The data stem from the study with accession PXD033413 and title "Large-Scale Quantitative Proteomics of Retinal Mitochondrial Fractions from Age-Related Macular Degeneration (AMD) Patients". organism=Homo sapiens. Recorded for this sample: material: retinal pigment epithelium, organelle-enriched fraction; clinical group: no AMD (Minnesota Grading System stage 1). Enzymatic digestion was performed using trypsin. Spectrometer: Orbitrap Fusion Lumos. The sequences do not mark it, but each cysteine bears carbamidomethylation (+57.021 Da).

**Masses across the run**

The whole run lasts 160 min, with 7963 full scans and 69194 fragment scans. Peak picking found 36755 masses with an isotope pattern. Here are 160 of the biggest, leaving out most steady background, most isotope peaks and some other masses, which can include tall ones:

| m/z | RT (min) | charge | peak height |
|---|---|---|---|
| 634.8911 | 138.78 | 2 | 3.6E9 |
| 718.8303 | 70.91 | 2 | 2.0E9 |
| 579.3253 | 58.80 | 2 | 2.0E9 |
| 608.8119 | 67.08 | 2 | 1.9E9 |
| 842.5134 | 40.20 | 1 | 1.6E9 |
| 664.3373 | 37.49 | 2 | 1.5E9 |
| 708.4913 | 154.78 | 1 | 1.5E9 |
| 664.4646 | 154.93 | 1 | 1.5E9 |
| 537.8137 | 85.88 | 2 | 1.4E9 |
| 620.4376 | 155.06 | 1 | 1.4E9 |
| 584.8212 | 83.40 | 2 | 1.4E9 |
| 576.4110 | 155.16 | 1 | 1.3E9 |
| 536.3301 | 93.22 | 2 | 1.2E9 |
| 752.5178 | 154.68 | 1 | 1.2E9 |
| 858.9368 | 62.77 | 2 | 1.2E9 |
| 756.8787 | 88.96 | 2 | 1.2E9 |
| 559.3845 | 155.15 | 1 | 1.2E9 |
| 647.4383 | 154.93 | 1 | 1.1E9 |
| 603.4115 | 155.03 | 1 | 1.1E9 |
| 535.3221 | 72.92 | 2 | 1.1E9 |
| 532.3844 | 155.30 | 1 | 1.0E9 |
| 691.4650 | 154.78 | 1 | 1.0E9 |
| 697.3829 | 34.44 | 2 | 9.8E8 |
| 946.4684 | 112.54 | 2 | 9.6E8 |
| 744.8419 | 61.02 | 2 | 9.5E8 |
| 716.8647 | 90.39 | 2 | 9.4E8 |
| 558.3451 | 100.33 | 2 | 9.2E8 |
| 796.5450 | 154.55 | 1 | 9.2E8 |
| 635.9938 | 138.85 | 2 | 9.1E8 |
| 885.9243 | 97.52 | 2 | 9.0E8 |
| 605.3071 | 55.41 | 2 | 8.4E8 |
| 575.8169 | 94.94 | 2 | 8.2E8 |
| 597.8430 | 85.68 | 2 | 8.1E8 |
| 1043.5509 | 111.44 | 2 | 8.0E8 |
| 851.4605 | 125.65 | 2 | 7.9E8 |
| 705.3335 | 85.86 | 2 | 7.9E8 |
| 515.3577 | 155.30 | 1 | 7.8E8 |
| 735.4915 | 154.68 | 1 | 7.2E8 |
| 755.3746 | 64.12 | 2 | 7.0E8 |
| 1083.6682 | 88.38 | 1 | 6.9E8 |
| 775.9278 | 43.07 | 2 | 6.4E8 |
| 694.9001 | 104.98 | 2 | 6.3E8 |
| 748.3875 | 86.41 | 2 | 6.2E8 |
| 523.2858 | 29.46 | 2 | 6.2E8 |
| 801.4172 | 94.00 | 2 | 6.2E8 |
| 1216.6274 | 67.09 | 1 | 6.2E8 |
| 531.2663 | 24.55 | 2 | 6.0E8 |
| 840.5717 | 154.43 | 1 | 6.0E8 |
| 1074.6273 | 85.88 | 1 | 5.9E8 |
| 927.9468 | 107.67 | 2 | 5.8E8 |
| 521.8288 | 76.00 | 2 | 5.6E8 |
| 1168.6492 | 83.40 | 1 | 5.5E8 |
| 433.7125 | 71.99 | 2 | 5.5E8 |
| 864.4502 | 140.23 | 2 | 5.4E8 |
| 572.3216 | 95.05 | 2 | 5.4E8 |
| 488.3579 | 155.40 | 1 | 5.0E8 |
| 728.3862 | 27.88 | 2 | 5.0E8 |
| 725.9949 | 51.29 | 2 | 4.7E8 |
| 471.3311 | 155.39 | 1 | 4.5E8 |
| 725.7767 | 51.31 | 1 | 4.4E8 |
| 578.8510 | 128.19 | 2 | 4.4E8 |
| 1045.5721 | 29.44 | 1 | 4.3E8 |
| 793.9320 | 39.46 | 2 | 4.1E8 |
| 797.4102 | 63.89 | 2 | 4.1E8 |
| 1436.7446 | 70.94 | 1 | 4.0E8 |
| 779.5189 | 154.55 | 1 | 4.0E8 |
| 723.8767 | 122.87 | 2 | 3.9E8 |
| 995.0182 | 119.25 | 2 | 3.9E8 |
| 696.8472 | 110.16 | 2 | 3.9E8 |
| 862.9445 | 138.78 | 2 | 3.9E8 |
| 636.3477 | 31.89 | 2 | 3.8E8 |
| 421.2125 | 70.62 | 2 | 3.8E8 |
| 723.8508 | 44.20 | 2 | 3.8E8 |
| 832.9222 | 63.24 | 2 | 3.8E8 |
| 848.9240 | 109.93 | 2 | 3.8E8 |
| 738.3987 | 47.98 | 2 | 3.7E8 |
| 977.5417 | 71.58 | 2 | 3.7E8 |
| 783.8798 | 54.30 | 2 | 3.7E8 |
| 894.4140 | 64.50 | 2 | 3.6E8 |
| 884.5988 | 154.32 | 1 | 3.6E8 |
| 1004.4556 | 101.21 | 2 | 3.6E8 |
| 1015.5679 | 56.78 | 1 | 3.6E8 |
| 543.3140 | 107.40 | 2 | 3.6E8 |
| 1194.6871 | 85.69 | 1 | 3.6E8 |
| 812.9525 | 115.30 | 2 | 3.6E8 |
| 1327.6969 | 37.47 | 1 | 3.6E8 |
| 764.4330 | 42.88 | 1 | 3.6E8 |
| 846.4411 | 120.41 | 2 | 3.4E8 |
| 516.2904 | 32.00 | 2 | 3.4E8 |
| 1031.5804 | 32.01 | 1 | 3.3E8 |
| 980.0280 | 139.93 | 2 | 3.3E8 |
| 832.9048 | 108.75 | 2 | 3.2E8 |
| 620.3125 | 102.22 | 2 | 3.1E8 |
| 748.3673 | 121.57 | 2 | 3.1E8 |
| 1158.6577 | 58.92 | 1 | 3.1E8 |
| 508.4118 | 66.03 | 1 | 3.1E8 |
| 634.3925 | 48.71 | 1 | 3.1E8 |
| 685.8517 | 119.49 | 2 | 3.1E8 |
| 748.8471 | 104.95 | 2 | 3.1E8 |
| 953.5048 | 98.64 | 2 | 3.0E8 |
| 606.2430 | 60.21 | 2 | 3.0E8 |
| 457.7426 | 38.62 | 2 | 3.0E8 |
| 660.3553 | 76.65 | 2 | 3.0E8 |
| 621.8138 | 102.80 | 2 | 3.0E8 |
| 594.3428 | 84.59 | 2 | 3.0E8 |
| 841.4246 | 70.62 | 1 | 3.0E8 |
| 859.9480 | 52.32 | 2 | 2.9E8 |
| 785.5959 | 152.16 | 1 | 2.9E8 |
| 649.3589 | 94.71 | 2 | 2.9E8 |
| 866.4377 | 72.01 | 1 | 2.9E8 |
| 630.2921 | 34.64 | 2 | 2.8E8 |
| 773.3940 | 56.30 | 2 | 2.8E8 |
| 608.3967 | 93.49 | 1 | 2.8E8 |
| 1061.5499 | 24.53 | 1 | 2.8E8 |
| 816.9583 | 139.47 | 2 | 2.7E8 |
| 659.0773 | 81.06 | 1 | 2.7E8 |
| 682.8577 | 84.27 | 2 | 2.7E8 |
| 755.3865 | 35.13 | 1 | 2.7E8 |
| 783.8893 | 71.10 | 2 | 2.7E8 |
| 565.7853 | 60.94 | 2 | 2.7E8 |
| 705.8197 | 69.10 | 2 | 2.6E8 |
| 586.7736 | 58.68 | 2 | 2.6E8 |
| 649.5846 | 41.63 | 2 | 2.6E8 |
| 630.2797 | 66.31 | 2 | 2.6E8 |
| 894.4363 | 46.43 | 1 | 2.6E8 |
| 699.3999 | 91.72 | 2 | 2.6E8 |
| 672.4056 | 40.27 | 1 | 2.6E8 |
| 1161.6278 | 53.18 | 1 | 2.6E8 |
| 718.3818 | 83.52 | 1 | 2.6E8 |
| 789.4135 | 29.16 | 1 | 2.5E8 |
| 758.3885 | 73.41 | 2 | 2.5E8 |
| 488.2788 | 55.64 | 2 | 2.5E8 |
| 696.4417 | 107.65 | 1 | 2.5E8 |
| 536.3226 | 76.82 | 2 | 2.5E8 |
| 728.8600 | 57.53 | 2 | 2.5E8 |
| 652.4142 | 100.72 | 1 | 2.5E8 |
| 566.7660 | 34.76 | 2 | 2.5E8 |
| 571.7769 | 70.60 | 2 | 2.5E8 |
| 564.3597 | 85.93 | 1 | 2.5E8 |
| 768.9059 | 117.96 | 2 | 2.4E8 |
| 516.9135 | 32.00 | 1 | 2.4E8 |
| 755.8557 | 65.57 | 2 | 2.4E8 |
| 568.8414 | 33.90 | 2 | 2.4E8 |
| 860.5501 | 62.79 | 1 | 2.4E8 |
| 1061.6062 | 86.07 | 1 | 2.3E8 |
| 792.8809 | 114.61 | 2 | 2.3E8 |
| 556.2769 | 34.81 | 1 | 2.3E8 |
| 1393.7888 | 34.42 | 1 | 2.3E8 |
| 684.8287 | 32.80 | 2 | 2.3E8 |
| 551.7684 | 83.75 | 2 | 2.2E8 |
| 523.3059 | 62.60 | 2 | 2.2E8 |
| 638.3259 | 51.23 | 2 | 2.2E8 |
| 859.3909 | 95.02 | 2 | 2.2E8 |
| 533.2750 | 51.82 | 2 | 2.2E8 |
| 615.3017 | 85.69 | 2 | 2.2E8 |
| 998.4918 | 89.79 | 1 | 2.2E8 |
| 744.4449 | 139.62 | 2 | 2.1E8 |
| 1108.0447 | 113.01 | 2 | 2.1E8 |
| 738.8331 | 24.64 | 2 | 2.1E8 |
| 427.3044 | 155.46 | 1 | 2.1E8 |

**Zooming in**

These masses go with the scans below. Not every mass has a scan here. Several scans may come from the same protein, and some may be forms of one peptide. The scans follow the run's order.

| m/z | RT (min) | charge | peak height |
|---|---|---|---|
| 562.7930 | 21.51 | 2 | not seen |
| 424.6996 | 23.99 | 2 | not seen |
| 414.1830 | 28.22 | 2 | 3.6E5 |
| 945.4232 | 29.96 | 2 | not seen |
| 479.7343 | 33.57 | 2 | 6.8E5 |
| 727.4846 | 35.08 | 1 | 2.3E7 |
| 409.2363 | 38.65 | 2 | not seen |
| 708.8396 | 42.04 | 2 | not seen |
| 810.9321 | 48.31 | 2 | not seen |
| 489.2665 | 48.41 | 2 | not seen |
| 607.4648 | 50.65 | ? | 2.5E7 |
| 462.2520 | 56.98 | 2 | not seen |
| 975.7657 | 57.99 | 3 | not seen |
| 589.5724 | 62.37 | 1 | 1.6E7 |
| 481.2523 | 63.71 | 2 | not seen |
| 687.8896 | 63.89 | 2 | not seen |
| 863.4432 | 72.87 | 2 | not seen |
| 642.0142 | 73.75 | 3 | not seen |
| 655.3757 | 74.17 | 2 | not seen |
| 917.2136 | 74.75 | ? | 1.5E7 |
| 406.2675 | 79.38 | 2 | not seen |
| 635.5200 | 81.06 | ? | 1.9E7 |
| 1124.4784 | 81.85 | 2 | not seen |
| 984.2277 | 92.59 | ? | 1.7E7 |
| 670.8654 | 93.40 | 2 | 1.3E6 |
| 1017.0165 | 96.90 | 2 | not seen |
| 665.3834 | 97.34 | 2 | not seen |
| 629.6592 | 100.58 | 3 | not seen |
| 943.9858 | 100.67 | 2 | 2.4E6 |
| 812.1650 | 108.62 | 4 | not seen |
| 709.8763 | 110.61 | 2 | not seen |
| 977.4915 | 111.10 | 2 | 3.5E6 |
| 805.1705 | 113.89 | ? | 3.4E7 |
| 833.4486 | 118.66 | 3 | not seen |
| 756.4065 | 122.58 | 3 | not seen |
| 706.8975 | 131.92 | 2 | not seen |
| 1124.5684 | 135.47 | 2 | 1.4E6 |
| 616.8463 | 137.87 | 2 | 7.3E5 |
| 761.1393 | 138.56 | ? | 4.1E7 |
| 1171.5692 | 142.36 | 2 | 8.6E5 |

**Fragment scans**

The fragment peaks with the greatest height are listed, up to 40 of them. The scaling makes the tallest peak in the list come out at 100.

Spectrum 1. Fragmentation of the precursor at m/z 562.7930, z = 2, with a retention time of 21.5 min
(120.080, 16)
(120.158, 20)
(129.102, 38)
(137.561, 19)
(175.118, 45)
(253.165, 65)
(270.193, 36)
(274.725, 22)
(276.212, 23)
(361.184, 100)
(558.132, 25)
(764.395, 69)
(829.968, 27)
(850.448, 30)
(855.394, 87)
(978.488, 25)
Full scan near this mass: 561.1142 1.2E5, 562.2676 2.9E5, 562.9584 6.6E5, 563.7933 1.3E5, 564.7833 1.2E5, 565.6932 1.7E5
Peptide call: IRPQPGDGER
Est. probability: 70%
Assignments: 175.118 -> y1+ | 253.165 -> b2-NH3+ | 270.193 -> b2+ | 361.184 -> y3+ | 764.395 -> b7+ | 855.394 -> y8+

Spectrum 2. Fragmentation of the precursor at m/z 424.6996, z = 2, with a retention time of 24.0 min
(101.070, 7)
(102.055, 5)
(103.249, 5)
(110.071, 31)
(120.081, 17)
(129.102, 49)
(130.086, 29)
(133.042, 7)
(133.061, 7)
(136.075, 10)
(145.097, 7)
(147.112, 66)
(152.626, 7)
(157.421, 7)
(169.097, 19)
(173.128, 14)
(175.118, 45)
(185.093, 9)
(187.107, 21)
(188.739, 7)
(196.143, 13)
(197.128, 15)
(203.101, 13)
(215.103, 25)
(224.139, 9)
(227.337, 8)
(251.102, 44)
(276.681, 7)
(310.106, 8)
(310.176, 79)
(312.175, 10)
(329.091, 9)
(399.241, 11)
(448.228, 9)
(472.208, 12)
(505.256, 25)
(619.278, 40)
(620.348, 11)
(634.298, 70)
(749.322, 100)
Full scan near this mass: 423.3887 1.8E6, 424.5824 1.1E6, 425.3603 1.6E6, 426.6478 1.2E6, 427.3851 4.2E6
Peptide call: VDEGCLR
Est. probability: 99%
Assignments: 102.055 -> imm. E | 133.042 -> imm. C(cam) | 175.118 -> y1+ | 187.107 -> a2+ | 215.103 -> b2+ | 448.228 -> y3+ | 505.256 -> y4+ | 634.298 -> y5+ | 749.322 -> y6+

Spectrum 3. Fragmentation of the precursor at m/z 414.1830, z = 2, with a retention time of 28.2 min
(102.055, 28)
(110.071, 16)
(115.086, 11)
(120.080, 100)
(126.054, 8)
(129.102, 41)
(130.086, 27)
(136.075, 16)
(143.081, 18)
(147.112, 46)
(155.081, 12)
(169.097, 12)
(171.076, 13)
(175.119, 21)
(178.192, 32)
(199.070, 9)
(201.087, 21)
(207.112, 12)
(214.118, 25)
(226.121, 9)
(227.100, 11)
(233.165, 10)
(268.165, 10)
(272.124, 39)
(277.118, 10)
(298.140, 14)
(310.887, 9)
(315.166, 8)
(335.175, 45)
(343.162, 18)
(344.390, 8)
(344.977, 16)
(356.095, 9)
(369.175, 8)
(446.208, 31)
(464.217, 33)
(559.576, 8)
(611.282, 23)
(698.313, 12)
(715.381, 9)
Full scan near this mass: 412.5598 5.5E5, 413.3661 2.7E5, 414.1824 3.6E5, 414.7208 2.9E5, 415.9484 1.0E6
Peptide call: ESFEGMK
Est. probability: 99%
Assignments: 102.055 -> a1+ | 120.080 -> imm. F | 129.102 -> y1-H2O+ | 130.086 -> y1-NH3+ | 147.112 -> y1+ | 199.070 -> b2-H2O+ | 277.118 -> int(FE) | 335.175 -> y3+ | 446.208 -> y4-H2O+ | 464.217 -> y4+ | 611.282 -> y5+ | 698.313 -> y6+

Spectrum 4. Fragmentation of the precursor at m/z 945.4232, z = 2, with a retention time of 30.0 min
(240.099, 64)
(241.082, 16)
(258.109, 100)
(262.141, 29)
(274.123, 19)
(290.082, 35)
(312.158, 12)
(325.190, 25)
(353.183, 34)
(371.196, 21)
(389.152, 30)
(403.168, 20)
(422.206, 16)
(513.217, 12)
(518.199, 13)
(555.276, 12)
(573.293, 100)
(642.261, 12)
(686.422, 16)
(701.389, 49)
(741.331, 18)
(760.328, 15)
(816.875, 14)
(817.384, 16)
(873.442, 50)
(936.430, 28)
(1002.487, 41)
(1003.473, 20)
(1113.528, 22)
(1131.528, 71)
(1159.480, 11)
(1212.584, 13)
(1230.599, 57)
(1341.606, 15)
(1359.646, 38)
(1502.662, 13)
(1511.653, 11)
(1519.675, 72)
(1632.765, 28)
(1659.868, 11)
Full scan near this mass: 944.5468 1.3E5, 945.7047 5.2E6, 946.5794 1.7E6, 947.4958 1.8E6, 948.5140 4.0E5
Peptide call: EQICEVEEGDKPDVDK
Est. probability: 99%
Assignments: 240.099 -> b2-H2O+ | 241.082 -> b2-NH3+ | 258.109 -> b2+ | 262.141 -> y2+ | 274.123 -> int(IC) | 290.082 -> int(CE) | 312.158 -> int(PDV) | 353.183 -> b3-H2O+ | 371.196 -> b3+ | 389.152 -> int(CEV) | 403.168 -> int(ICE) | 513.217 -> b4-H2O+ | 518.199 -> int(CEVE) | 555.276 -> y5-H2O+ | 573.293 -> y5+ | 642.261 -> b5-H2O+ | 701.389 -> y6+ | 741.331 -> b6-H2O+ | 760.328 -> y13++ | 816.875 -> y14++ | 817.384 -> y14++ isotope | 873.442 -> y8+ | 936.430 -> precursor-H2O++ | 1002.487 -> y9+ | 1113.528 -> y10-H2O+ | 1131.528 -> y10+ | 1212.584 -> y11-H2O+ | 1230.599 -> y11+ | 1359.646 -> y12+ | 1502.662 -> y13-NH3+ | 1511.653 -> b13-H2O+ | 1519.675 -> y13+ | 1632.765 -> y14+

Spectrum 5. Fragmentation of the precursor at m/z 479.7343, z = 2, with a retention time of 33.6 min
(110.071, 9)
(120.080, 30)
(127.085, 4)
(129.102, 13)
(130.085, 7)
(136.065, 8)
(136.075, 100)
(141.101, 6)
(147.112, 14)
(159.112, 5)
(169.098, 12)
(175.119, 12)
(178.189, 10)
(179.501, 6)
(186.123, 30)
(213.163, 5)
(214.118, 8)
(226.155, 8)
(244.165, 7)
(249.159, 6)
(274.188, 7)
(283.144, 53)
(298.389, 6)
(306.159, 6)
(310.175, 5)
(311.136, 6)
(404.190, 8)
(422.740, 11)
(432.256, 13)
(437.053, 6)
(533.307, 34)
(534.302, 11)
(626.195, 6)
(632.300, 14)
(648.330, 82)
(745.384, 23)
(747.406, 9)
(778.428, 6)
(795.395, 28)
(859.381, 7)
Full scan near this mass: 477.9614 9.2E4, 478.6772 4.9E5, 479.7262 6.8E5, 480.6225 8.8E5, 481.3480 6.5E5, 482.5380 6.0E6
Peptide call: YFDTAVSR
Est. probability: 85%
Assignments: 120.080 -> imm. F | 136.075 -> imm. Y | 175.119 -> y1+ | 283.144 -> a2+ | 311.136 -> b2+ | 432.256 -> y4+ | 533.307 -> y5+ | 648.330 -> y6+ | 795.395 -> y7+

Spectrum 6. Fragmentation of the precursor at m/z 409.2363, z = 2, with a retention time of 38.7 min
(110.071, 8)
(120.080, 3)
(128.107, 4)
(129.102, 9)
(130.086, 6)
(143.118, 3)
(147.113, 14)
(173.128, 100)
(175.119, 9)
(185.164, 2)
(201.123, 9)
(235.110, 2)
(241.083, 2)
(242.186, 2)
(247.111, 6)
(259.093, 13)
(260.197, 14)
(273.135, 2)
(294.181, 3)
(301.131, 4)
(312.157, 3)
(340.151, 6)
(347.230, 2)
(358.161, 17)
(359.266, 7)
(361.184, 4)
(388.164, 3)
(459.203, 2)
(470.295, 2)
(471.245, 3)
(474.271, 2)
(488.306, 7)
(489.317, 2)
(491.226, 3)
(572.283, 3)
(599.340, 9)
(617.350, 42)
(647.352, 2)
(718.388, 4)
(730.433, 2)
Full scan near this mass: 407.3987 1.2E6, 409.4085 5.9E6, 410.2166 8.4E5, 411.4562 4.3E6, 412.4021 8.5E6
Peptide call: SIEEVIK
Est. probability: 98%
Assignments: 129.102 -> y1-H2O+ | 130.086 -> y1-NH3+ | 147.113 -> y1+ | 173.128 -> a2+ | 201.123 -> b2+ | 241.083 -> int(EE-H2O) | 242.186 -> y2-H2O+ | 259.093 -> int(EE) | 260.197 -> y2+ | 312.157 -> b3-H2O+ | 340.151 -> int(EEV-H2O) | 358.161 -> int(EEV) | 359.266 -> y3+ | 459.203 -> b4+ | 470.295 -> y4-H2O+ | 471.245 -> int(IEEV) | 488.306 -> y4+ | 599.340 -> y5-H2O+ | 617.350 -> y5+ | 730.433 -> y6+

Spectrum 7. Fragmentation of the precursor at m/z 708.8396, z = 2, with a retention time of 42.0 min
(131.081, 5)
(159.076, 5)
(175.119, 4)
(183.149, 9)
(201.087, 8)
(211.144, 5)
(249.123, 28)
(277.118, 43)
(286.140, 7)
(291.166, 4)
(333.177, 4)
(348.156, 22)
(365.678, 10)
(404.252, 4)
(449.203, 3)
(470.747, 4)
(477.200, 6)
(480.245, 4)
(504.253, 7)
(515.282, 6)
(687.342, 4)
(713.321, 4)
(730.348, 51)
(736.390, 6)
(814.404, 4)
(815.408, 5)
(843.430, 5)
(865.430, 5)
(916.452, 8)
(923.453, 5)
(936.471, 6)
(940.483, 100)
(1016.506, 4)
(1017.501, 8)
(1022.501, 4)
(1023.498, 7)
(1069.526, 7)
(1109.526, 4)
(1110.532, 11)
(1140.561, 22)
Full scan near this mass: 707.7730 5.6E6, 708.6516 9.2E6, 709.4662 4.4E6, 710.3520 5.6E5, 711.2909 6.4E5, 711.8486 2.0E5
Peptide call: FEAEPLPENTNR
Est. probability: 99%
Assignments: 175.119 -> y1+ | 183.149 -> int(PL-CO) | 201.087 -> int(EA) | 211.144 -> int(PL) | 249.123 -> a2+ | 277.118 -> b2+ | 348.156 -> b3+ | 365.678 -> y6++ | 449.203 -> a4+ | 470.747 -> y8++ | 477.200 -> b4+ | 504.253 -> y4+ | 687.342 -> b6+ | 713.321 -> y6-NH3+ | 730.348 -> y6+ | 843.430 -> y7+ | 923.453 -> y8-NH3+ | 940.483 -> y8+ | 1069.526 -> y9+ | 1140.561 -> y10+
Likely interfering peptide: SAFSSAETTELSGK [z=2] - 159.076 -> b2+ | 291.166 -> y3+ | 404.252 -> y4+ | 1022.501 -> y10+ | 1109.526 -> y11+

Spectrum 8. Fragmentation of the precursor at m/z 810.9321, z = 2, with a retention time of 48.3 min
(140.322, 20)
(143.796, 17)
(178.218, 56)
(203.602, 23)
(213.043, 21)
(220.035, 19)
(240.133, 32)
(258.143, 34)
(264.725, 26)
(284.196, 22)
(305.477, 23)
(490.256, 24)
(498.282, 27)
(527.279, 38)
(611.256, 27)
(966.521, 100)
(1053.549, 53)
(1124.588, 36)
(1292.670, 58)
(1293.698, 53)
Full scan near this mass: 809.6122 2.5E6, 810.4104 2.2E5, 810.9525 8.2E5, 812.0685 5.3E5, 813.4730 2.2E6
Peptide call: LGSAPAASPALASPEGPK
Est. probability: 90%
Assignments: 240.133 -> b3-H2O+ | 258.143 -> b3+ | 527.279 -> y5+ | 966.521 -> y10+ | 1053.549 -> y11+ | 1124.588 -> y12+ | 1292.670 -> y14+

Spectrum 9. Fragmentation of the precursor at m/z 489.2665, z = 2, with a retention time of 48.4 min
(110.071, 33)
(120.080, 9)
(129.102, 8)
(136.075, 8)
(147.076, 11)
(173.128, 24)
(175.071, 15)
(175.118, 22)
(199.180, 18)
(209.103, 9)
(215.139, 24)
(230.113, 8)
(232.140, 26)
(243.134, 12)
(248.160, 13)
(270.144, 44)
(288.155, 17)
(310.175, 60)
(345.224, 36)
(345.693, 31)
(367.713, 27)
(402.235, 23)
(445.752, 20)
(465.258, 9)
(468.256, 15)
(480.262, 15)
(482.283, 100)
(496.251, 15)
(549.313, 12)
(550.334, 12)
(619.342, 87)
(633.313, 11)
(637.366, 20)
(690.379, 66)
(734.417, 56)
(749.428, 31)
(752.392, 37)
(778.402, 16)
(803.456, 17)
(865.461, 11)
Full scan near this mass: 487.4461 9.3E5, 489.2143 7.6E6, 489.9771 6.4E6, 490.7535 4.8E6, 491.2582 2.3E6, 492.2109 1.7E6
Peptide call: SSLAHHLGR
Est. probability: 99%
Assignments: 110.071 -> imm. H | 147.076 -> a2+ | 175.071 -> b2+ | 175.118 -> y1+ | 209.103 -> int(AH) | 232.140 -> y2+ | 270.144 -> b3-H2O+ | 288.155 -> b3+ | 310.175 -> y5++ | 345.224 -> y3+ | 345.693 -> y6++ | 402.235 -> y7++ | 445.752 -> y8++ | 465.258 -> y4-NH3+ | 468.256 -> a5+ | 480.262 -> precursor-H2O++ | 482.283 -> y4+ | 496.251 -> b5+ | 619.342 -> y5+ | 633.313 -> b6+ | 690.379 -> y6+ | 803.456 -> y7+

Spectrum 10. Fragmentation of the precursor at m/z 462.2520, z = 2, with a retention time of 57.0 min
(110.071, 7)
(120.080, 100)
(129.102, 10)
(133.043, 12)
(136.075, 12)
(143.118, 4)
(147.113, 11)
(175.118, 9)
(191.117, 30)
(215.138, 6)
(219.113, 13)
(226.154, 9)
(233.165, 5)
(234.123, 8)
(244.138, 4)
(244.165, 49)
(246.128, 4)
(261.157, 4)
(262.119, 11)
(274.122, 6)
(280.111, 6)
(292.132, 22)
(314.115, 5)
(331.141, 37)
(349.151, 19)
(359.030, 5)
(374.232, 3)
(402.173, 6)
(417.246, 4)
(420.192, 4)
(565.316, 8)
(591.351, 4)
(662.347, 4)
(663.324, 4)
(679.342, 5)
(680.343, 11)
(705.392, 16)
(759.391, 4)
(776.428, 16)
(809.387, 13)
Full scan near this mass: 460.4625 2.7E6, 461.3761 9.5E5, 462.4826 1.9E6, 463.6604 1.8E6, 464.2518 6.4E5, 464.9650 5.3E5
Peptide call: FANSFIPK
Est. probability: 99%
Assignments: 120.080 -> imm. F | 129.102 -> y1-H2O+ | 147.113 -> y1+ | 191.117 -> a2+ | 219.113 -> b2+ | 226.154 -> y2-H2O+ | 244.165 -> y2+ | 331.141 -> int(NSF-H2O) | 349.151 -> int(NSF) | 402.173 -> b4-H2O+ | 420.192 -> b4+ | 591.351 -> y5+ | 680.343 -> b6+ | 705.392 -> y6+ | 776.428 -> y7+

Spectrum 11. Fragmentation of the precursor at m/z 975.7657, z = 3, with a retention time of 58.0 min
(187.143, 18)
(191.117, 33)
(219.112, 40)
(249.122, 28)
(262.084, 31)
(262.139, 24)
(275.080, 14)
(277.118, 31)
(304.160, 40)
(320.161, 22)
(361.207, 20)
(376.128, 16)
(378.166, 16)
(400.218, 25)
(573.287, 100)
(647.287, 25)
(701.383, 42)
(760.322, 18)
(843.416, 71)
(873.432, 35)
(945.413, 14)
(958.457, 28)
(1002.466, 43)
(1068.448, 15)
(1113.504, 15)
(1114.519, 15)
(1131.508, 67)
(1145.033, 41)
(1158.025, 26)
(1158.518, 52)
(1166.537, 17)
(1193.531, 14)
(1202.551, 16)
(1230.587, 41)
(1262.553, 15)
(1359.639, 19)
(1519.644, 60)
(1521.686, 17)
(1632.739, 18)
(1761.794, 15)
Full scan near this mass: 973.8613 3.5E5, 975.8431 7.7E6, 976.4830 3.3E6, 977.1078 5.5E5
Relative to scan 4, the neutral mass is about 1035.44 Da heavier. Recurring here: that scan's y8+, y9+, y10+, y11+, y12+, y13+, y13++ and y14+.
Peptide call: FATCNPSTR(cit)EQICEVEEGDKPDVDK
Est. probability: 98%
Assignments: 191.117 -> a2+ | 219.112 -> b2+ | 262.084 -> int(TC) | 262.139 -> y2+ | 275.080 -> int(CN) | 320.161 -> b3+ | 361.207 -> y3+ | 376.128 -> int(TCN) | 573.287 -> y5+ | 647.287 -> b11++ | 701.383 -> y6+ | 760.322 -> y13++ | 873.432 -> y8+ | 945.413 -> y16++ | 1002.466 -> y9+ | 1113.504 -> y10-H2O+ | 1131.508 -> y10+ | 1158.025 -> y20-NH3++ | 1158.518 -> y20-NH3++ isotope | 1166.537 -> y20++ | 1230.587 -> y11+ | 1359.639 -> y12+ | 1519.644 -> y13+ | 1632.739 -> y14+

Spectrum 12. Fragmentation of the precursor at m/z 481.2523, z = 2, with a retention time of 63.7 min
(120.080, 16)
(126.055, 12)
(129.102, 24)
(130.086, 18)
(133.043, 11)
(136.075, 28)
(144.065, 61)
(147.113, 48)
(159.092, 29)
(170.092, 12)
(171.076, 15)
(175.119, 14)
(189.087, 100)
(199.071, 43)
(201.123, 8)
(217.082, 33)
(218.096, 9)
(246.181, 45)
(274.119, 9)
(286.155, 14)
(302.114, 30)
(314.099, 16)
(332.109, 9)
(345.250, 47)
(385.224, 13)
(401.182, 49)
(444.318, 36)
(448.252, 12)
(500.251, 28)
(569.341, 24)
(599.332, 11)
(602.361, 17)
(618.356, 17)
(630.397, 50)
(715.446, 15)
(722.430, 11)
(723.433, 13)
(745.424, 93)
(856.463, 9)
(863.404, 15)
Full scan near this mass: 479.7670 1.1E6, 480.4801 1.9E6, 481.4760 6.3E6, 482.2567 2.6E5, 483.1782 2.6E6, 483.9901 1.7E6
Peptide call: DTDWVVVK
Est. probability: 99%
Assignments: 129.102 -> y1-H2O+ | 130.086 -> y1-NH3+ | 147.113 -> y1+ | 159.092 -> imm. W | 189.087 -> a2+ | 199.071 -> b2-H2O+ | 217.082 -> b2+ | 246.181 -> y2+ | 274.119 -> int(DW-CO) | 286.155 -> int(WV) | 302.114 -> int(DW) | 314.099 -> b3-H2O+ | 332.109 -> b3+ | 345.250 -> y3+ | 385.224 -> int(WVV) | 401.182 -> int(DWV) | 444.318 -> y4+ | 500.251 -> int(DWVV) | 630.397 -> y5+ | 745.424 -> y6+

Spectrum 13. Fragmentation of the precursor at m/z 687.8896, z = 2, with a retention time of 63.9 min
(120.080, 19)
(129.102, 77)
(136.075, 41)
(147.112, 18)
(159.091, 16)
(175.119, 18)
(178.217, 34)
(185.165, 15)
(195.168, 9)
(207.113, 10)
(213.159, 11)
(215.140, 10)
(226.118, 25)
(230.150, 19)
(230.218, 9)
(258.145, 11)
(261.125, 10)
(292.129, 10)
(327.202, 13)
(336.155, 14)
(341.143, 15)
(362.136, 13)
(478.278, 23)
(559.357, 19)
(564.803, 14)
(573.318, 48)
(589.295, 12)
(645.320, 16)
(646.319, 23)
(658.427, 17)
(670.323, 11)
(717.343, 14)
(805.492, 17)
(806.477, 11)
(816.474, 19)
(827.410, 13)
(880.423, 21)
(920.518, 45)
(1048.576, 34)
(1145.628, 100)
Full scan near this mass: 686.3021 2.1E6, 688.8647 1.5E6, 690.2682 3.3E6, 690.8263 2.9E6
Peptide call: TKPQDFVILASR
Est. probability: 99%
Assignments: 120.080 -> imm. F | 175.119 -> y1+ | 185.165 -> int(VI-CO) | 213.159 -> int(VI) | 226.118 -> int(PQ) | 230.150 -> b2+ | 327.202 -> b3+ | 341.143 -> int(PQD) | 559.357 -> y5+ | 564.803 -> y10-NH3++ | 573.318 -> y10++ | 658.427 -> y6+ | 805.492 -> y7+ | 920.518 -> y8+ | 1048.576 -> y9+ | 1145.628 -> y10+

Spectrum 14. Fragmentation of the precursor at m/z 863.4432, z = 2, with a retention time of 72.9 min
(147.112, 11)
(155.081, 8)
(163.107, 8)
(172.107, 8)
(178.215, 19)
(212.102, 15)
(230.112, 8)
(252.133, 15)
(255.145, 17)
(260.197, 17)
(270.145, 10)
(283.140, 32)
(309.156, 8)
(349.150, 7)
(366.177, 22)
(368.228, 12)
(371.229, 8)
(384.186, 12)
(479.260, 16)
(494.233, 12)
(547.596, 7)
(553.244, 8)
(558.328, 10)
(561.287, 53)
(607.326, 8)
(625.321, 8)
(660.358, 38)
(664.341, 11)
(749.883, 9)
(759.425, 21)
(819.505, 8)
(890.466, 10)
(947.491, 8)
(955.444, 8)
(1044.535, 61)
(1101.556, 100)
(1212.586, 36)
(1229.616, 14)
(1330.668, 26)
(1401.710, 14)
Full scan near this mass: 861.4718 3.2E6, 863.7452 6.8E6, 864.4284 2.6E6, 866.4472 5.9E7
Peptide call: IGGPATQGPGMVVGDELK
Est. probability: 99%
Assignments: 147.112 -> y1+ | 155.081 -> int(GP) | 212.102 -> int(GGP) | 230.112 -> int(TQ) | 252.133 -> int(PAT-H2O) | 260.197 -> y2+ | 270.145 -> int(PAT) | 283.140 -> int(QGP) | 371.229 -> y3-H2O+ | 384.186 -> int(TQGP) | 479.260 -> b6-H2O+ | 561.287 -> y5+ | 607.326 -> b7-H2O+ | 625.321 -> b7+ | 660.358 -> y6+ | 664.341 -> b8-H2O+ | 749.883 -> y15++ | 759.425 -> y7+ | 890.466 -> y8+ | 947.491 -> y9+ | 1044.535 -> y10+ | 1101.556 -> y11+ | 1212.586 -> y12-NH3+ | 1229.616 -> y12+ | 1330.668 -> y13+ | 1401.710 -> y14+

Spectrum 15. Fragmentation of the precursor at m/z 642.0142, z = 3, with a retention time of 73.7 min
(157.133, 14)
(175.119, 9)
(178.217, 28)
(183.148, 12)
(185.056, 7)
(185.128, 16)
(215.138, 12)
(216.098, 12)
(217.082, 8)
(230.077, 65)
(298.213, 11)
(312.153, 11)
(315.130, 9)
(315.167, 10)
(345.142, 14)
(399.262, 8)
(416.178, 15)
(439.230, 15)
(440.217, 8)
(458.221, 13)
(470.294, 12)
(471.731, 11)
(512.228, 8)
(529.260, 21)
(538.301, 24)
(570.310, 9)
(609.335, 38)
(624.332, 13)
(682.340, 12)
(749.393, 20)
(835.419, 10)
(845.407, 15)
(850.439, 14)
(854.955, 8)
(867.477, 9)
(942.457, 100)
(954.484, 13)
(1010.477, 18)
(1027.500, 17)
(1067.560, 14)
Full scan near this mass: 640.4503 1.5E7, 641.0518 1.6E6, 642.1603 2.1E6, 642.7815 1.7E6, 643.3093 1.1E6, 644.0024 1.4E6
Peptide call: DKLILQSVCTR(cit)AVTYR
Est. probability: 40%
Assignments: 175.119 -> y1+ | 315.167 -> int(QSV) | 439.230 -> y3+ | 470.294 -> b4+ | 538.301 -> y4+ | 609.335 -> y5+ | 749.393 -> y6-NH3+ | 850.439 -> y7-NH3+ | 867.477 -> y7+ | 1010.477 -> y8-NH3+ | 1027.500 -> y8+

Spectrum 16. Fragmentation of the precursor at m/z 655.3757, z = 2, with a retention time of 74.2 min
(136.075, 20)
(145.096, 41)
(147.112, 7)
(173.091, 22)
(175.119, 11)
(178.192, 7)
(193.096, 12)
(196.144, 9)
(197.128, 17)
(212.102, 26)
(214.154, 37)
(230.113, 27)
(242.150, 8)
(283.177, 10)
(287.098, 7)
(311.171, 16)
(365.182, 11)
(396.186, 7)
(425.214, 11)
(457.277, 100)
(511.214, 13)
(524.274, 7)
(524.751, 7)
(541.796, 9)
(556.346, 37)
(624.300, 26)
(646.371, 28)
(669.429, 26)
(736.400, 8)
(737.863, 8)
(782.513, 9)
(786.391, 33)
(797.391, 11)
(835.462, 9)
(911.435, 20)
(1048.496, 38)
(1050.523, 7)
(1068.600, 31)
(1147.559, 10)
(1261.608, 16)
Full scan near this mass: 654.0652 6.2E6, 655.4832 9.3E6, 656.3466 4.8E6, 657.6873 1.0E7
Peptide call: QIGDNLIVPGGVK
Est. probability: 99%
Assignments: 147.112 -> y1+ | 197.128 -> int(VP) | 212.102 -> int(PGG) | 214.154 -> a2+ | 242.150 -> b2+ | 287.098 -> int(GDN) | 311.171 -> int(VPGG) | 396.186 -> b4-H2O+ | 457.277 -> y5+ | 511.214 -> b5-NH3+ | 556.346 -> y6+ | 624.300 -> b6-NH3+ | 646.371 -> precursor-H2O++ | 669.429 -> y7+ | 736.400 -> b7-H2O+ | 782.513 -> y8+ | 835.462 -> b8-H2O+ | 1068.600 -> y11+

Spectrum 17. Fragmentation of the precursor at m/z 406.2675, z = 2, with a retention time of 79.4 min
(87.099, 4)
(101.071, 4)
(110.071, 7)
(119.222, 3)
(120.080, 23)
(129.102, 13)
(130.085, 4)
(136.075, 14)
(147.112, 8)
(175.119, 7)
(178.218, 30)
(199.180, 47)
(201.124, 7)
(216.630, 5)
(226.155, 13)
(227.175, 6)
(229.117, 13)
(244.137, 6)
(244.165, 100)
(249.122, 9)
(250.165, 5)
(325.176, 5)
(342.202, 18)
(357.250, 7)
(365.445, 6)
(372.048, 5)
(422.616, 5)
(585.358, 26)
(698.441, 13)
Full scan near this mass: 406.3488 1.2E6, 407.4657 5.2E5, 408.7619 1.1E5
Peptide call: IIDLLPK
Est. probability: 95%
Assignments: 129.102 -> y1-H2O+ | 130.085 -> y1-NH3+ | 147.112 -> y1+ | 199.180 -> a2+ | 201.124 -> int(ID-CO) | 226.155 -> y2-H2O+ | 227.175 -> b2+ | 229.117 -> int(ID) | 244.165 -> y2+ | 342.202 -> b3+ | 357.250 -> y3+ | 585.358 -> y5+ | 698.441 -> y6+

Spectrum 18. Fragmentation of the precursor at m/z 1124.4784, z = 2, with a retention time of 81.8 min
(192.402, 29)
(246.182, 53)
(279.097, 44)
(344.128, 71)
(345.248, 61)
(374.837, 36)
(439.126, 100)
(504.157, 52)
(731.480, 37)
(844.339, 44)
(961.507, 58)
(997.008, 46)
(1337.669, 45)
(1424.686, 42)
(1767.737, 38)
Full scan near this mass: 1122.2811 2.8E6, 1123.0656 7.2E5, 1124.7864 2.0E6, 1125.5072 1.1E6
Peptide call: YDCPMDSSSSRDTDWVVVK isolated at M+1
Est. probability: 65%
Assignments: 246.182 -> y2+ | 279.097 -> b2+ | 344.128 -> int(PMD) | 345.248 -> y3+ | 439.126 -> b3+ | 504.157 -> int(DCPM) | 961.507 -> y8+

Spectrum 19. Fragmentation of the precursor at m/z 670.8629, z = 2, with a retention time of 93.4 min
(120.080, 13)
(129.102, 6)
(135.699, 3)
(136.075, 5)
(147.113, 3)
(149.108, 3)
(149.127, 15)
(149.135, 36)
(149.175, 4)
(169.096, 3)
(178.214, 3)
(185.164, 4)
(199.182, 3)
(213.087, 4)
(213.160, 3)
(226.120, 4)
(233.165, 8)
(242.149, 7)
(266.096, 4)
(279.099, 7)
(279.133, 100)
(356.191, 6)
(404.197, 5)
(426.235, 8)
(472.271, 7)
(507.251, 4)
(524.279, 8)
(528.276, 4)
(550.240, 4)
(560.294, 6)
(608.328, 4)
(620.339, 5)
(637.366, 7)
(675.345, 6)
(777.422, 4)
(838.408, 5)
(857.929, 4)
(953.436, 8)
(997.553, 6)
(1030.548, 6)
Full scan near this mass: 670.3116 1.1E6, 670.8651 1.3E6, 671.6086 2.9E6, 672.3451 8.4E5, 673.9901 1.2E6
Peptide call: LQNPAITGPAVPY
Est. probability: 85%
Assignments: 136.075 -> imm. Y | 169.096 -> int(PA) | 226.120 -> int(GPA) | 242.149 -> b2+ | 279.133 -> y2+ | 356.191 -> b3+ | 507.251 -> b5-NH3+ | 524.279 -> b5+ | 620.339 -> b6-NH3+ | 637.366 -> b6+ | 777.422 -> b8-H2O+

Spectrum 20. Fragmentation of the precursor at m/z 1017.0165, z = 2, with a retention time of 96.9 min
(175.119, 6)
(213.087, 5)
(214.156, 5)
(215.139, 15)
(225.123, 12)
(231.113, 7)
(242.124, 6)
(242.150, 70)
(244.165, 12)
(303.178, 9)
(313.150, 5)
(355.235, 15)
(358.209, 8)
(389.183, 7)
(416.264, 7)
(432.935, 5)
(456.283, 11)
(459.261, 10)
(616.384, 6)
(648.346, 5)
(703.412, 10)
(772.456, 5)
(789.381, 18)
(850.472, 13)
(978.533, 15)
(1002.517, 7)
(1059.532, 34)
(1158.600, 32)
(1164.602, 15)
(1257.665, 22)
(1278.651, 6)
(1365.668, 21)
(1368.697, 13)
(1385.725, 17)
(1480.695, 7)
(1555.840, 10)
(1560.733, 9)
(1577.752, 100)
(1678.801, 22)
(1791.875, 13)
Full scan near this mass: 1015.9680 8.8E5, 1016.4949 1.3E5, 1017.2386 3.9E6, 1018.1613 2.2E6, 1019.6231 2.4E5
Peptide call: LQITPDSNGEQFSSLIQR
Est. probability: 99%
Assignments: 175.119 -> y1+ | 213.087 -> int(PD) | 214.156 -> a2+ | 215.139 -> int(IT) | 225.123 -> b2-NH3+ | 242.150 -> b2+ | 303.178 -> y2+ | 355.235 -> b3+ | 416.264 -> y3+ | 456.283 -> b4+ | 616.384 -> y5+ | 703.412 -> y6+ | 789.381 -> y14++ | 850.472 -> y7+ | 978.533 -> y8+ | 1164.602 -> y10+ | 1278.651 -> y11+ | 1365.668 -> y12+ | 1480.695 -> y13+ | 1560.733 -> y14-NH3+ | 1577.752 -> y14+ | 1678.801 -> y15+ | 1791.875 -> y16+

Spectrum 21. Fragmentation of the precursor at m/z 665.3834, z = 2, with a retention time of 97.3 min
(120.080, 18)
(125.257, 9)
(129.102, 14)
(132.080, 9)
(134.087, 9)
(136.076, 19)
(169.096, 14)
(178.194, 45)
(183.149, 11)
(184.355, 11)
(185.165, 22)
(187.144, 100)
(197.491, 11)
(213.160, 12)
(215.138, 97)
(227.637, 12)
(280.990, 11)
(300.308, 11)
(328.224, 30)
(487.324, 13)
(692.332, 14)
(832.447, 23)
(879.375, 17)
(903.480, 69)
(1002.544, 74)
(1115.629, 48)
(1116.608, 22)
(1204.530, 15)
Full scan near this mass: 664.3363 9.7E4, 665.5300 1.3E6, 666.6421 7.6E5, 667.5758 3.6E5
Peptide call: TLIVADTENLLK
Est. probability: 90%
Assignments: 129.102 -> y1-H2O+ | 185.165 -> int(IV-CO) | 187.144 -> a2+ | 213.160 -> int(IV) | 215.138 -> b2+ | 328.224 -> b3+ | 487.324 -> y4+ | 832.447 -> y7+ | 903.480 -> y8+ | 1002.544 -> y9+ | 1115.629 -> y10+

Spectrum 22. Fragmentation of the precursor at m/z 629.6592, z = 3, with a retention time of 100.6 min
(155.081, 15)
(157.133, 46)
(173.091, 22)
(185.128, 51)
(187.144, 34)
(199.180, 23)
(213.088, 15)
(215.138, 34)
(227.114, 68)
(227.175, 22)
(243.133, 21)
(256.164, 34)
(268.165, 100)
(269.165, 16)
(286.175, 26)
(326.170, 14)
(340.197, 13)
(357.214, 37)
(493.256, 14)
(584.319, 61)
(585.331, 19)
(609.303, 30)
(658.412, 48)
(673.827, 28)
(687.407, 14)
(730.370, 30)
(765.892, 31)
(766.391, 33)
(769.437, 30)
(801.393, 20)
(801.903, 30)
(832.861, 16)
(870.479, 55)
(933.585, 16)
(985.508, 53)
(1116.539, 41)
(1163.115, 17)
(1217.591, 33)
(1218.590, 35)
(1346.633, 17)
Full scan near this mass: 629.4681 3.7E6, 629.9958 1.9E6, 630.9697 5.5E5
Peptide call: ATLAALETMDTGKPFLHA
Est. probability: 99%
Assignments: 155.081 -> b2-H2O+ | 157.133 -> int(LA-CO) | 173.091 -> b2+ | 185.128 -> int(LA) | 187.144 -> int(TL-CO) | 215.138 -> int(TL) | 227.114 -> y2+ | 243.133 -> int(LE) | 256.164 -> int(LAA) | 268.165 -> b3-H2O+ | 286.175 -> b3+ | 340.197 -> y3+ | 357.214 -> b4+ | 493.256 -> y9++ | 584.319 -> y5+ | 609.303 -> y11++ | 673.827 -> y12++ | 730.370 -> y13++ | 765.892 -> y14++ | 766.391 -> y14++ isotope | 769.437 -> y7+ | 801.393 -> y15++ | 870.479 -> y8+ | 985.508 -> y9+ | 1116.539 -> y10+ | 1217.591 -> y11+ | 1218.590 -> y11+ isotope | 1346.633 -> y12+

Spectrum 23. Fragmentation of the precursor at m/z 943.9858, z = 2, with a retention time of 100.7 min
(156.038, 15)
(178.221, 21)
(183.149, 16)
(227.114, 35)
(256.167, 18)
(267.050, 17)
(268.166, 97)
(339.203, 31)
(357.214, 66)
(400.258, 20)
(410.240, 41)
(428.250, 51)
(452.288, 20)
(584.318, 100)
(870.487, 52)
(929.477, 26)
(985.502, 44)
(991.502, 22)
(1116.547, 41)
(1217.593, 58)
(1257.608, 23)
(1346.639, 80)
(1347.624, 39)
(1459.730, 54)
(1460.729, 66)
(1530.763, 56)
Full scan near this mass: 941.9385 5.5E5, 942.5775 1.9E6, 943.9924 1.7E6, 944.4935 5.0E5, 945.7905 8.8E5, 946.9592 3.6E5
The same neutral mass as scan 22, in a different charge state and at about the same time. Shared peaks include scan 22's b4+, y2+, y5+, y8+, y9+, y10+, y11+ and y12+.
Peptide call: ATLAALETMDTGKPFLHA
Est. probability: 99%
Assignments: 227.114 -> y2+ | 256.167 -> int(LAA) | 268.166 -> b3-H2O+ | 339.203 -> b4-H2O+ | 357.214 -> b4+ | 400.258 -> a5+ | 410.240 -> b5-H2O+ | 428.250 -> b5+ | 584.318 -> y5+ | 870.487 -> y8+ | 985.502 -> y9+ | 1116.547 -> y10+ | 1217.593 -> y11+ | 1346.639 -> y12+ | 1459.730 -> y13+ | 1460.729 -> y13+ isotope | 1530.763 -> y14+

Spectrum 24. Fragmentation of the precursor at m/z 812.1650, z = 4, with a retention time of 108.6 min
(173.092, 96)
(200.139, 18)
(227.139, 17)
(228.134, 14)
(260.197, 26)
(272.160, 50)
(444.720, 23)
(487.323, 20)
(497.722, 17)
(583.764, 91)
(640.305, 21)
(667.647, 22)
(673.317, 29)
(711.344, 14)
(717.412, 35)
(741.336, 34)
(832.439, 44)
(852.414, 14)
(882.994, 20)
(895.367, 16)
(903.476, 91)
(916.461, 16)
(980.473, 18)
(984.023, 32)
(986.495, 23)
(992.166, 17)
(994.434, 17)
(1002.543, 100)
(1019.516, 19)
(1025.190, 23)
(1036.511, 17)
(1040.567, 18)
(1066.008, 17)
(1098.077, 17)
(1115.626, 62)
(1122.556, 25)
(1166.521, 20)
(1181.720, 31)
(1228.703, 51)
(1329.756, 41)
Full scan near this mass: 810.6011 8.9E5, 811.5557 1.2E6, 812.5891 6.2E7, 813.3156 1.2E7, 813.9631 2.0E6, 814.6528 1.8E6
Compared with scan 21, the neutral mass is about 1915.88 Da heavier. Recurring here: scan 21's y4+, y7+, y8+, y9+ and y10+.
Peptide call: TAVIDHHNYDISDLGQHTLIVADTENLLK
Est. probability: 99%
Assignments: 173.092 -> b2+ | 200.139 -> int(NL-CO) | 228.134 -> int(NL) | 260.197 -> y2+ | 272.160 -> b3+ | 444.720 -> b8++ | 487.323 -> y4+ | 583.764 -> b10++ | 640.305 -> b11++ | 673.317 -> b18+++ | 717.412 -> y6+ | 741.336 -> b13++ | 832.439 -> y7+ | 882.994 -> y16++ | 903.476 -> y8+ | 984.023 -> y18++ | 992.166 -> y26+++ | 1002.543 -> y9+ | 1025.190 -> y27+++ | 1040.567 -> y19++ | 1066.008 -> b19++ | 1098.077 -> y20++ | 1115.626 -> y10+ | 1122.556 -> b20++ | 1166.521 -> b10+ | 1228.703 -> y11+ | 1329.756 -> y12+

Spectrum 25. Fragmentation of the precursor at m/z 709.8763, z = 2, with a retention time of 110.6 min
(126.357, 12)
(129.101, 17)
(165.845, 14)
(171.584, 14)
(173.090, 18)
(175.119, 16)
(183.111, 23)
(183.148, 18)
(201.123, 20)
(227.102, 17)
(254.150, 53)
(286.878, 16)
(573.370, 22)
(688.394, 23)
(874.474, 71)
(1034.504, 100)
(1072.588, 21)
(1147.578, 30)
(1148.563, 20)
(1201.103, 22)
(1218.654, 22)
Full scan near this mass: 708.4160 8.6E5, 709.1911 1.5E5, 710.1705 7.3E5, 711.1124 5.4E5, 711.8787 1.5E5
Peptide call: VTALCWDTAILR
Est. probability: 99%
Assignments: 173.090 -> int(TA) | 175.119 -> y1+ | 183.111 -> b2-H2O+ | 201.123 -> b2+ | 254.150 -> b3-H2O+ | 573.370 -> y5+ | 688.394 -> y6+ | 874.474 -> y7+ | 1034.504 -> y8+ | 1147.578 -> y9+

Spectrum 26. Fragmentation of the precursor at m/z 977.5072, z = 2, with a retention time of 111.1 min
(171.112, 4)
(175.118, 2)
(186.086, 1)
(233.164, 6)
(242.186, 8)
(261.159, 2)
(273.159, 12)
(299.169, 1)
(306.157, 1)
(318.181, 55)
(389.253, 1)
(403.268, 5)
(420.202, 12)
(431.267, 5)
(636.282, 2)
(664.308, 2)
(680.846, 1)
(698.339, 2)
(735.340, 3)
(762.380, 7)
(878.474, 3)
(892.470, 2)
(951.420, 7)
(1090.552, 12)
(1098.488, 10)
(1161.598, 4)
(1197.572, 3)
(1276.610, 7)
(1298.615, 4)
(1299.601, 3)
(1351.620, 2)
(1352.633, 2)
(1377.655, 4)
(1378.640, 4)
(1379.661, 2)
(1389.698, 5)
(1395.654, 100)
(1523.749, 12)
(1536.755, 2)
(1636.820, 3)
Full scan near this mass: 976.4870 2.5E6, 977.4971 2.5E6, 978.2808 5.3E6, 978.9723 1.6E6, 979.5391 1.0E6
Peptide call: GLFIKPTVFSEVTDNMR
Est. probability: 99%
Assignments: 171.112 -> b2+ | 175.118 -> y1+ | 233.164 -> int(LF-CO) | 242.186 -> int(IK) | 261.159 -> int(LF) | 306.157 -> y2+ | 318.181 -> b3+ | 389.253 -> int(FIK) | 403.268 -> a4+ | 420.202 -> y3+ | 431.267 -> b4+ | 636.282 -> y5+ | 698.339 -> y12++ | 735.340 -> y6+ | 762.380 -> y13++ | 892.470 -> y15++ | 951.420 -> y8+ | 1098.488 -> y9+ | 1197.572 -> y10+ | 1298.615 -> y11+ | 1377.655 -> y12-H2O+ | 1378.640 -> y12-NH3+ | 1395.654 -> y12+ | 1523.749 -> y13+ | 1636.820 -> y14+
Likely interfering peptide: GQSFFIDAPDSPATLAYR [z=2] - 186.086 -> b2+ | 878.474 -> y8+ | 1090.552 -> y10+ | 1276.610 -> y12+ | 1389.698 -> y13+

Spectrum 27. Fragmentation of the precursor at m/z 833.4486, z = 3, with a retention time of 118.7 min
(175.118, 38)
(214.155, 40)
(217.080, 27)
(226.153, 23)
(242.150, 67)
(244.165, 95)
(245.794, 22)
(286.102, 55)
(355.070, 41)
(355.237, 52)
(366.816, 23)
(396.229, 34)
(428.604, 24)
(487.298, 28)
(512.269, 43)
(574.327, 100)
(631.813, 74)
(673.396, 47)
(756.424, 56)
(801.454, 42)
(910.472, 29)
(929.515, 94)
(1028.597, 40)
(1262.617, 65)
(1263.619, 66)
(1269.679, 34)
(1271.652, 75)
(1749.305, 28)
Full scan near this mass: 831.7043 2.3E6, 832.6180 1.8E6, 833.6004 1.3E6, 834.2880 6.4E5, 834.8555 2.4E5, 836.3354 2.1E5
Peptide call: QLIPALVNYSQGGEVQQVSQAIR
Est. probability: 90%
Assignments: 175.118 -> y1+ | 214.155 -> a2+ | 242.150 -> b2+ | 355.237 -> b3+ | 487.298 -> y4+ | 574.327 -> y5+ | 673.396 -> y6+ | 801.454 -> y7+ | 929.515 -> y8+ | 1271.652 -> y12+

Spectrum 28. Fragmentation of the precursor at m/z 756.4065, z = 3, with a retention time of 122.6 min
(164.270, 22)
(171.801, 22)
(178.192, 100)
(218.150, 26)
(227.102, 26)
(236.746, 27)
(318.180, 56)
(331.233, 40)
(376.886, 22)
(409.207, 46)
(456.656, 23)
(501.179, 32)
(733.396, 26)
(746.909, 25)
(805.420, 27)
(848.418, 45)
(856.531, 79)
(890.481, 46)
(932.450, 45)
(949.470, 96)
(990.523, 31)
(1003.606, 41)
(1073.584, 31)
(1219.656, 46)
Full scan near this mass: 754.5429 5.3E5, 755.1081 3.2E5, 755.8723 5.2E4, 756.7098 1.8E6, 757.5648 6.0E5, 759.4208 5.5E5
Relative to scan 26, this peptide measures about 313.20 Da heavier. The peaks in common include scan 26's b3+. Shifted by that mass: that scan's y3+ to 733.396 (y6+ here), y5+ to 949.470 (y8+ here).
Peptide call: GLFIKPTVFSEVTDNMR(cit)IAK
Est. probability: 90%
Assignments: 218.150 -> y2+ | 318.180 -> b3+ | 331.233 -> y3+ | 733.396 -> y6+ | 848.418 -> y7+ | 856.531 -> b8+ | 932.450 -> y8-NH3+ | 949.470 -> y8+ | 1003.606 -> b9+ | 1073.584 -> b10-NH3+ | 1219.656 -> b11+

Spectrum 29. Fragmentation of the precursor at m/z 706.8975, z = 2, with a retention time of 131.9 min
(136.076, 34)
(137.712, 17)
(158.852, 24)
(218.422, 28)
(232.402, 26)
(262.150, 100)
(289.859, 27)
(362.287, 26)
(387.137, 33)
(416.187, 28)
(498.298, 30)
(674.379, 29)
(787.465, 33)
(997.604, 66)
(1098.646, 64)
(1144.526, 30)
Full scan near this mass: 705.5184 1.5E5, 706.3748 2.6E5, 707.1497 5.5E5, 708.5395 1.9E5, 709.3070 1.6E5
Peptide call: QWTPLIILAN(deam)SR
Est. probability: 90%
Assignments: 262.150 -> y2+ | 416.187 -> b3+ | 674.379 -> y6+ | 787.465 -> y7+ | 997.604 -> y9+ | 1098.646 -> y10+

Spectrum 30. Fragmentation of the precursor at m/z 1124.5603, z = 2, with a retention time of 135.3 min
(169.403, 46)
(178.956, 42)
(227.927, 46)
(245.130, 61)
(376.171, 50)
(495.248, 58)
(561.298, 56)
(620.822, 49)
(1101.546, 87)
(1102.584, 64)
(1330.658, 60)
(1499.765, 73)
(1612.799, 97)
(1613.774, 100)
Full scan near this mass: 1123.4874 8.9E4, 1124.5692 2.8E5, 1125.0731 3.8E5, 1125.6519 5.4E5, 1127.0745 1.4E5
Against scan 14, this peptide measures about 522.23 Da heavier. Shared peaks include scan 14's y5+, y11+ and y13+.
Peptide call: IMMFIGGPATQGPGMVVGDELK
Est. probability: 90%
Assignments: 245.130 -> b2+ | 376.171 -> b3+ | 561.298 -> y5+ | 1101.546 -> y11+ | 1330.658 -> y13+ | 1612.799 -> y17+

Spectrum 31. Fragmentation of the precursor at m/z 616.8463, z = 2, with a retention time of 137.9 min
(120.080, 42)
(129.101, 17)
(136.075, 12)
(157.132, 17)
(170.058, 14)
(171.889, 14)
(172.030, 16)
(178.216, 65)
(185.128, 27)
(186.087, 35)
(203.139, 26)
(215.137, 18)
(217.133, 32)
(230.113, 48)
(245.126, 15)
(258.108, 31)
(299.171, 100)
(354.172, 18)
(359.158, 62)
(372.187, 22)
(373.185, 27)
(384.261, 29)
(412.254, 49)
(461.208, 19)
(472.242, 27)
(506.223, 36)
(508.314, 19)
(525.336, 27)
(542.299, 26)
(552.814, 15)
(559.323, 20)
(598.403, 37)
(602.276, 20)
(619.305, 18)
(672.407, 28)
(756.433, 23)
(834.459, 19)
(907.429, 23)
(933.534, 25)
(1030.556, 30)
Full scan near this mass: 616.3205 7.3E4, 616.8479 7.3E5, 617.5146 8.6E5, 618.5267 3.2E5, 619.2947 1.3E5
Peptide call: LANILFTQELA
Est. probability: 99%
Assignments: 120.080 -> imm. F | 157.132 -> a2+ | 185.128 -> b2+ | 203.139 -> y2+ | 299.171 -> b3+ | 359.158 -> int(TQE) | 384.261 -> a4+ | 412.254 -> b4+ | 472.242 -> int(TQEL) | 506.223 -> int(FTQE) | 508.314 -> b5-NH3+ | 525.336 -> b5+ | 672.407 -> b6+ | 756.433 -> b7-NH3+ | 1030.556 -> b9+

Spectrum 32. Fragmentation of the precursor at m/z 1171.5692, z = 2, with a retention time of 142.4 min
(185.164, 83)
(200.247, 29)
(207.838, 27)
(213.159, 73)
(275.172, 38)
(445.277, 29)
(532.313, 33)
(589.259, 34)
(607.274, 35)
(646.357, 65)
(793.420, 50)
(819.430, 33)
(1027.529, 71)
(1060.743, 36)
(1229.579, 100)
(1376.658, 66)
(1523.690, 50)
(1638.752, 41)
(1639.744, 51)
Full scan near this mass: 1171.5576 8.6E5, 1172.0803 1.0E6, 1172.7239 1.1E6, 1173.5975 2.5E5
Peptide call: VIFSGSLDFFSDSFFNSAVQK
Est. probability: 99%
Assignments: 185.164 -> a2+ | 213.159 -> b2+ | 275.172 -> y2+ | 445.277 -> y4+ | 532.313 -> y5+ | 646.357 -> y6+ | 793.420 -> y7+ | 819.430 -> b8+ | 1027.529 -> y9+ | 1229.579 -> y11+ | 1376.658 -> y12+ | 1638.752 -> y14+ | 1639.744 -> y14+ isotope

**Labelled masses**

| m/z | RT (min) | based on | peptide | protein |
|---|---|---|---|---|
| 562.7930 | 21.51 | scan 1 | IRPQPGDGER (uncertain) | ACOT11, if the peptide is right |
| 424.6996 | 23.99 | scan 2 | VDEGCLR | DGKE |
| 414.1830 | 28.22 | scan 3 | ESFEGMK | TMEM87A |
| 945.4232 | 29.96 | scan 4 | EQICEVEEGDKPDVDK | ALDH1A3 |
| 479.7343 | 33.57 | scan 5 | YFDTAVSR | - |
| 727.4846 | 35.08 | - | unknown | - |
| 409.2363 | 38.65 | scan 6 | SIEEVIK | ALDH1A3 (or a close relative) |
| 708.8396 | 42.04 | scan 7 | FEAEPLPENTNR | PI4K2A |
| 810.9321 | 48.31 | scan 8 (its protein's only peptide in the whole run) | LGSAPAASPALASPEGPK | CCDC9B (rests on one peptide) |
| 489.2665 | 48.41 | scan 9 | SSLAHHLGR | RDH11 |
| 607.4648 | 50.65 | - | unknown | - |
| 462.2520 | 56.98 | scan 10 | FANSFIPK | VPS53 |
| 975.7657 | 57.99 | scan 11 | FATCNPSTR(cit)EQICEVEEGDKPDVDK | ALDH1A3 |
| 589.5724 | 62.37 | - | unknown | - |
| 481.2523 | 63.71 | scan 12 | DTDWVVVK | PI4K2A |
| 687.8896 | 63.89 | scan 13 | TKPQDFVILASR | ACOT11 |
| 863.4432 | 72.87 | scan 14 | IGGPATQGPGMVVGDELK | SEC23A |
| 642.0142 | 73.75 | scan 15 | DKLILQSVCTR(cit)AVTYR (only a guess) | ITGB8, if the peptide is right |
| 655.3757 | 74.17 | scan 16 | QIGDNLIVPGGVK | DPYSL3 |
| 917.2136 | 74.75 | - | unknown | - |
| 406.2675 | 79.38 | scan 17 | IIDLLPK | CHUK (or a close relative) |
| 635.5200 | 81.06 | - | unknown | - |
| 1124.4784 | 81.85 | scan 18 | YDCPMDSSSSRDTDWVVVK isolated at M+1 (uncertain) | PI4K2A, if the peptide is right |
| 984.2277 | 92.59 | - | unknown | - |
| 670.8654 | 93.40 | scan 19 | LQNPAITGPAVPY | NEDD4L |
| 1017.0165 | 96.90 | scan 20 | LQITPDSNGEQFSSLIQR | NEDD4L |
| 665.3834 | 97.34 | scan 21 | TLIVADTENLLK | DDOST |
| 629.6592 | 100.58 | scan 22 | ATLAALETMDTGKPFLHA | ALDH1A3 |
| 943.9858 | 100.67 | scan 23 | ATLAALETMDTGKPFLHA | ALDH1A3 |
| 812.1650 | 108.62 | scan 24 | TAVIDHHNYDISDLGQHTLIVADTENLLK | DDOST |
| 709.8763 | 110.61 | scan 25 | VTALCWDTAILR | HPS5 |
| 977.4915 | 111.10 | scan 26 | GLFIKPTVFSEVTDNMR | ALDH1A3 |
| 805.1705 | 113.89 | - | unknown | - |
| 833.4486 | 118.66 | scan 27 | QLIPALVNYSQGGEVQQVSQAIR | VPS18 |
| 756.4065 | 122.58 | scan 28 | GLFIKPTVFSEVTDNMR(cit)IAK | ALDH1A3 |
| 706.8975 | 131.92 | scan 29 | QWTPLIILAN(deam)SR | DGKE |
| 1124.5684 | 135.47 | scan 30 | IMMFIGGPATQGPGMVVGDELK | SEC23A |
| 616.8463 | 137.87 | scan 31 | LANILFTQELA | RDH11 |
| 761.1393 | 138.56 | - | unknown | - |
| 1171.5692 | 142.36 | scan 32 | VIFSGSLDFFSDSFFNSAVQK | DDOST |

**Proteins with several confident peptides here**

- Scans 2 and 29: 2 peptides of Diacylglycerol kinase epsilon (DGKE, P52429). These scans cover residues 94-100 and 216-227 of its 567 residues.
- Scans 4, 6, 11, 22, 23, 26 and 28: 6 peptides of Retinaldehyde dehydrogenase 3 (ALDH1A3, P47895). These scans cover residues 49-73, 112-129, 390-409 and 424-430 of its 512 residues. 1 of the peptides could also come from a close relative.
- Scans 7 and 12: 2 peptides of Phosphatidylinositol 4-kinase type 2-alpha (PI4K2A, Q9BTU6). These scans cover residues 277-288 and 329-336 of its 479 residues. Scan 18 may belong here too.
- Scans 9 and 31: 2 peptides of Retinol dehydrogenase 11 (RDH11, Q8TC12). These scans cover residues 176-184 and 207-217 of its 318 residues.
- Scans 14 and 30: 2 peptides of Protein transport protein Sec23A (SEC23A, Q15436). These scans cover residues 286-307 of its 765 residues.
- Scans 19 and 20: 2 peptides of E3 ubiquitin-protein ligase NEDD4-like (NEDD4L, Q96PU5). These scans cover residues 315-332 and 581-593 of its 975 residues.
- Scans 21, 24 and 32: 3 peptides of Dolichyl-diphosphooligosaccharide--protein glycosyltransferase 48 kDa subunit (DDOST, P39656). These scans cover residues 154-182 and 255-275 of its 456 residues.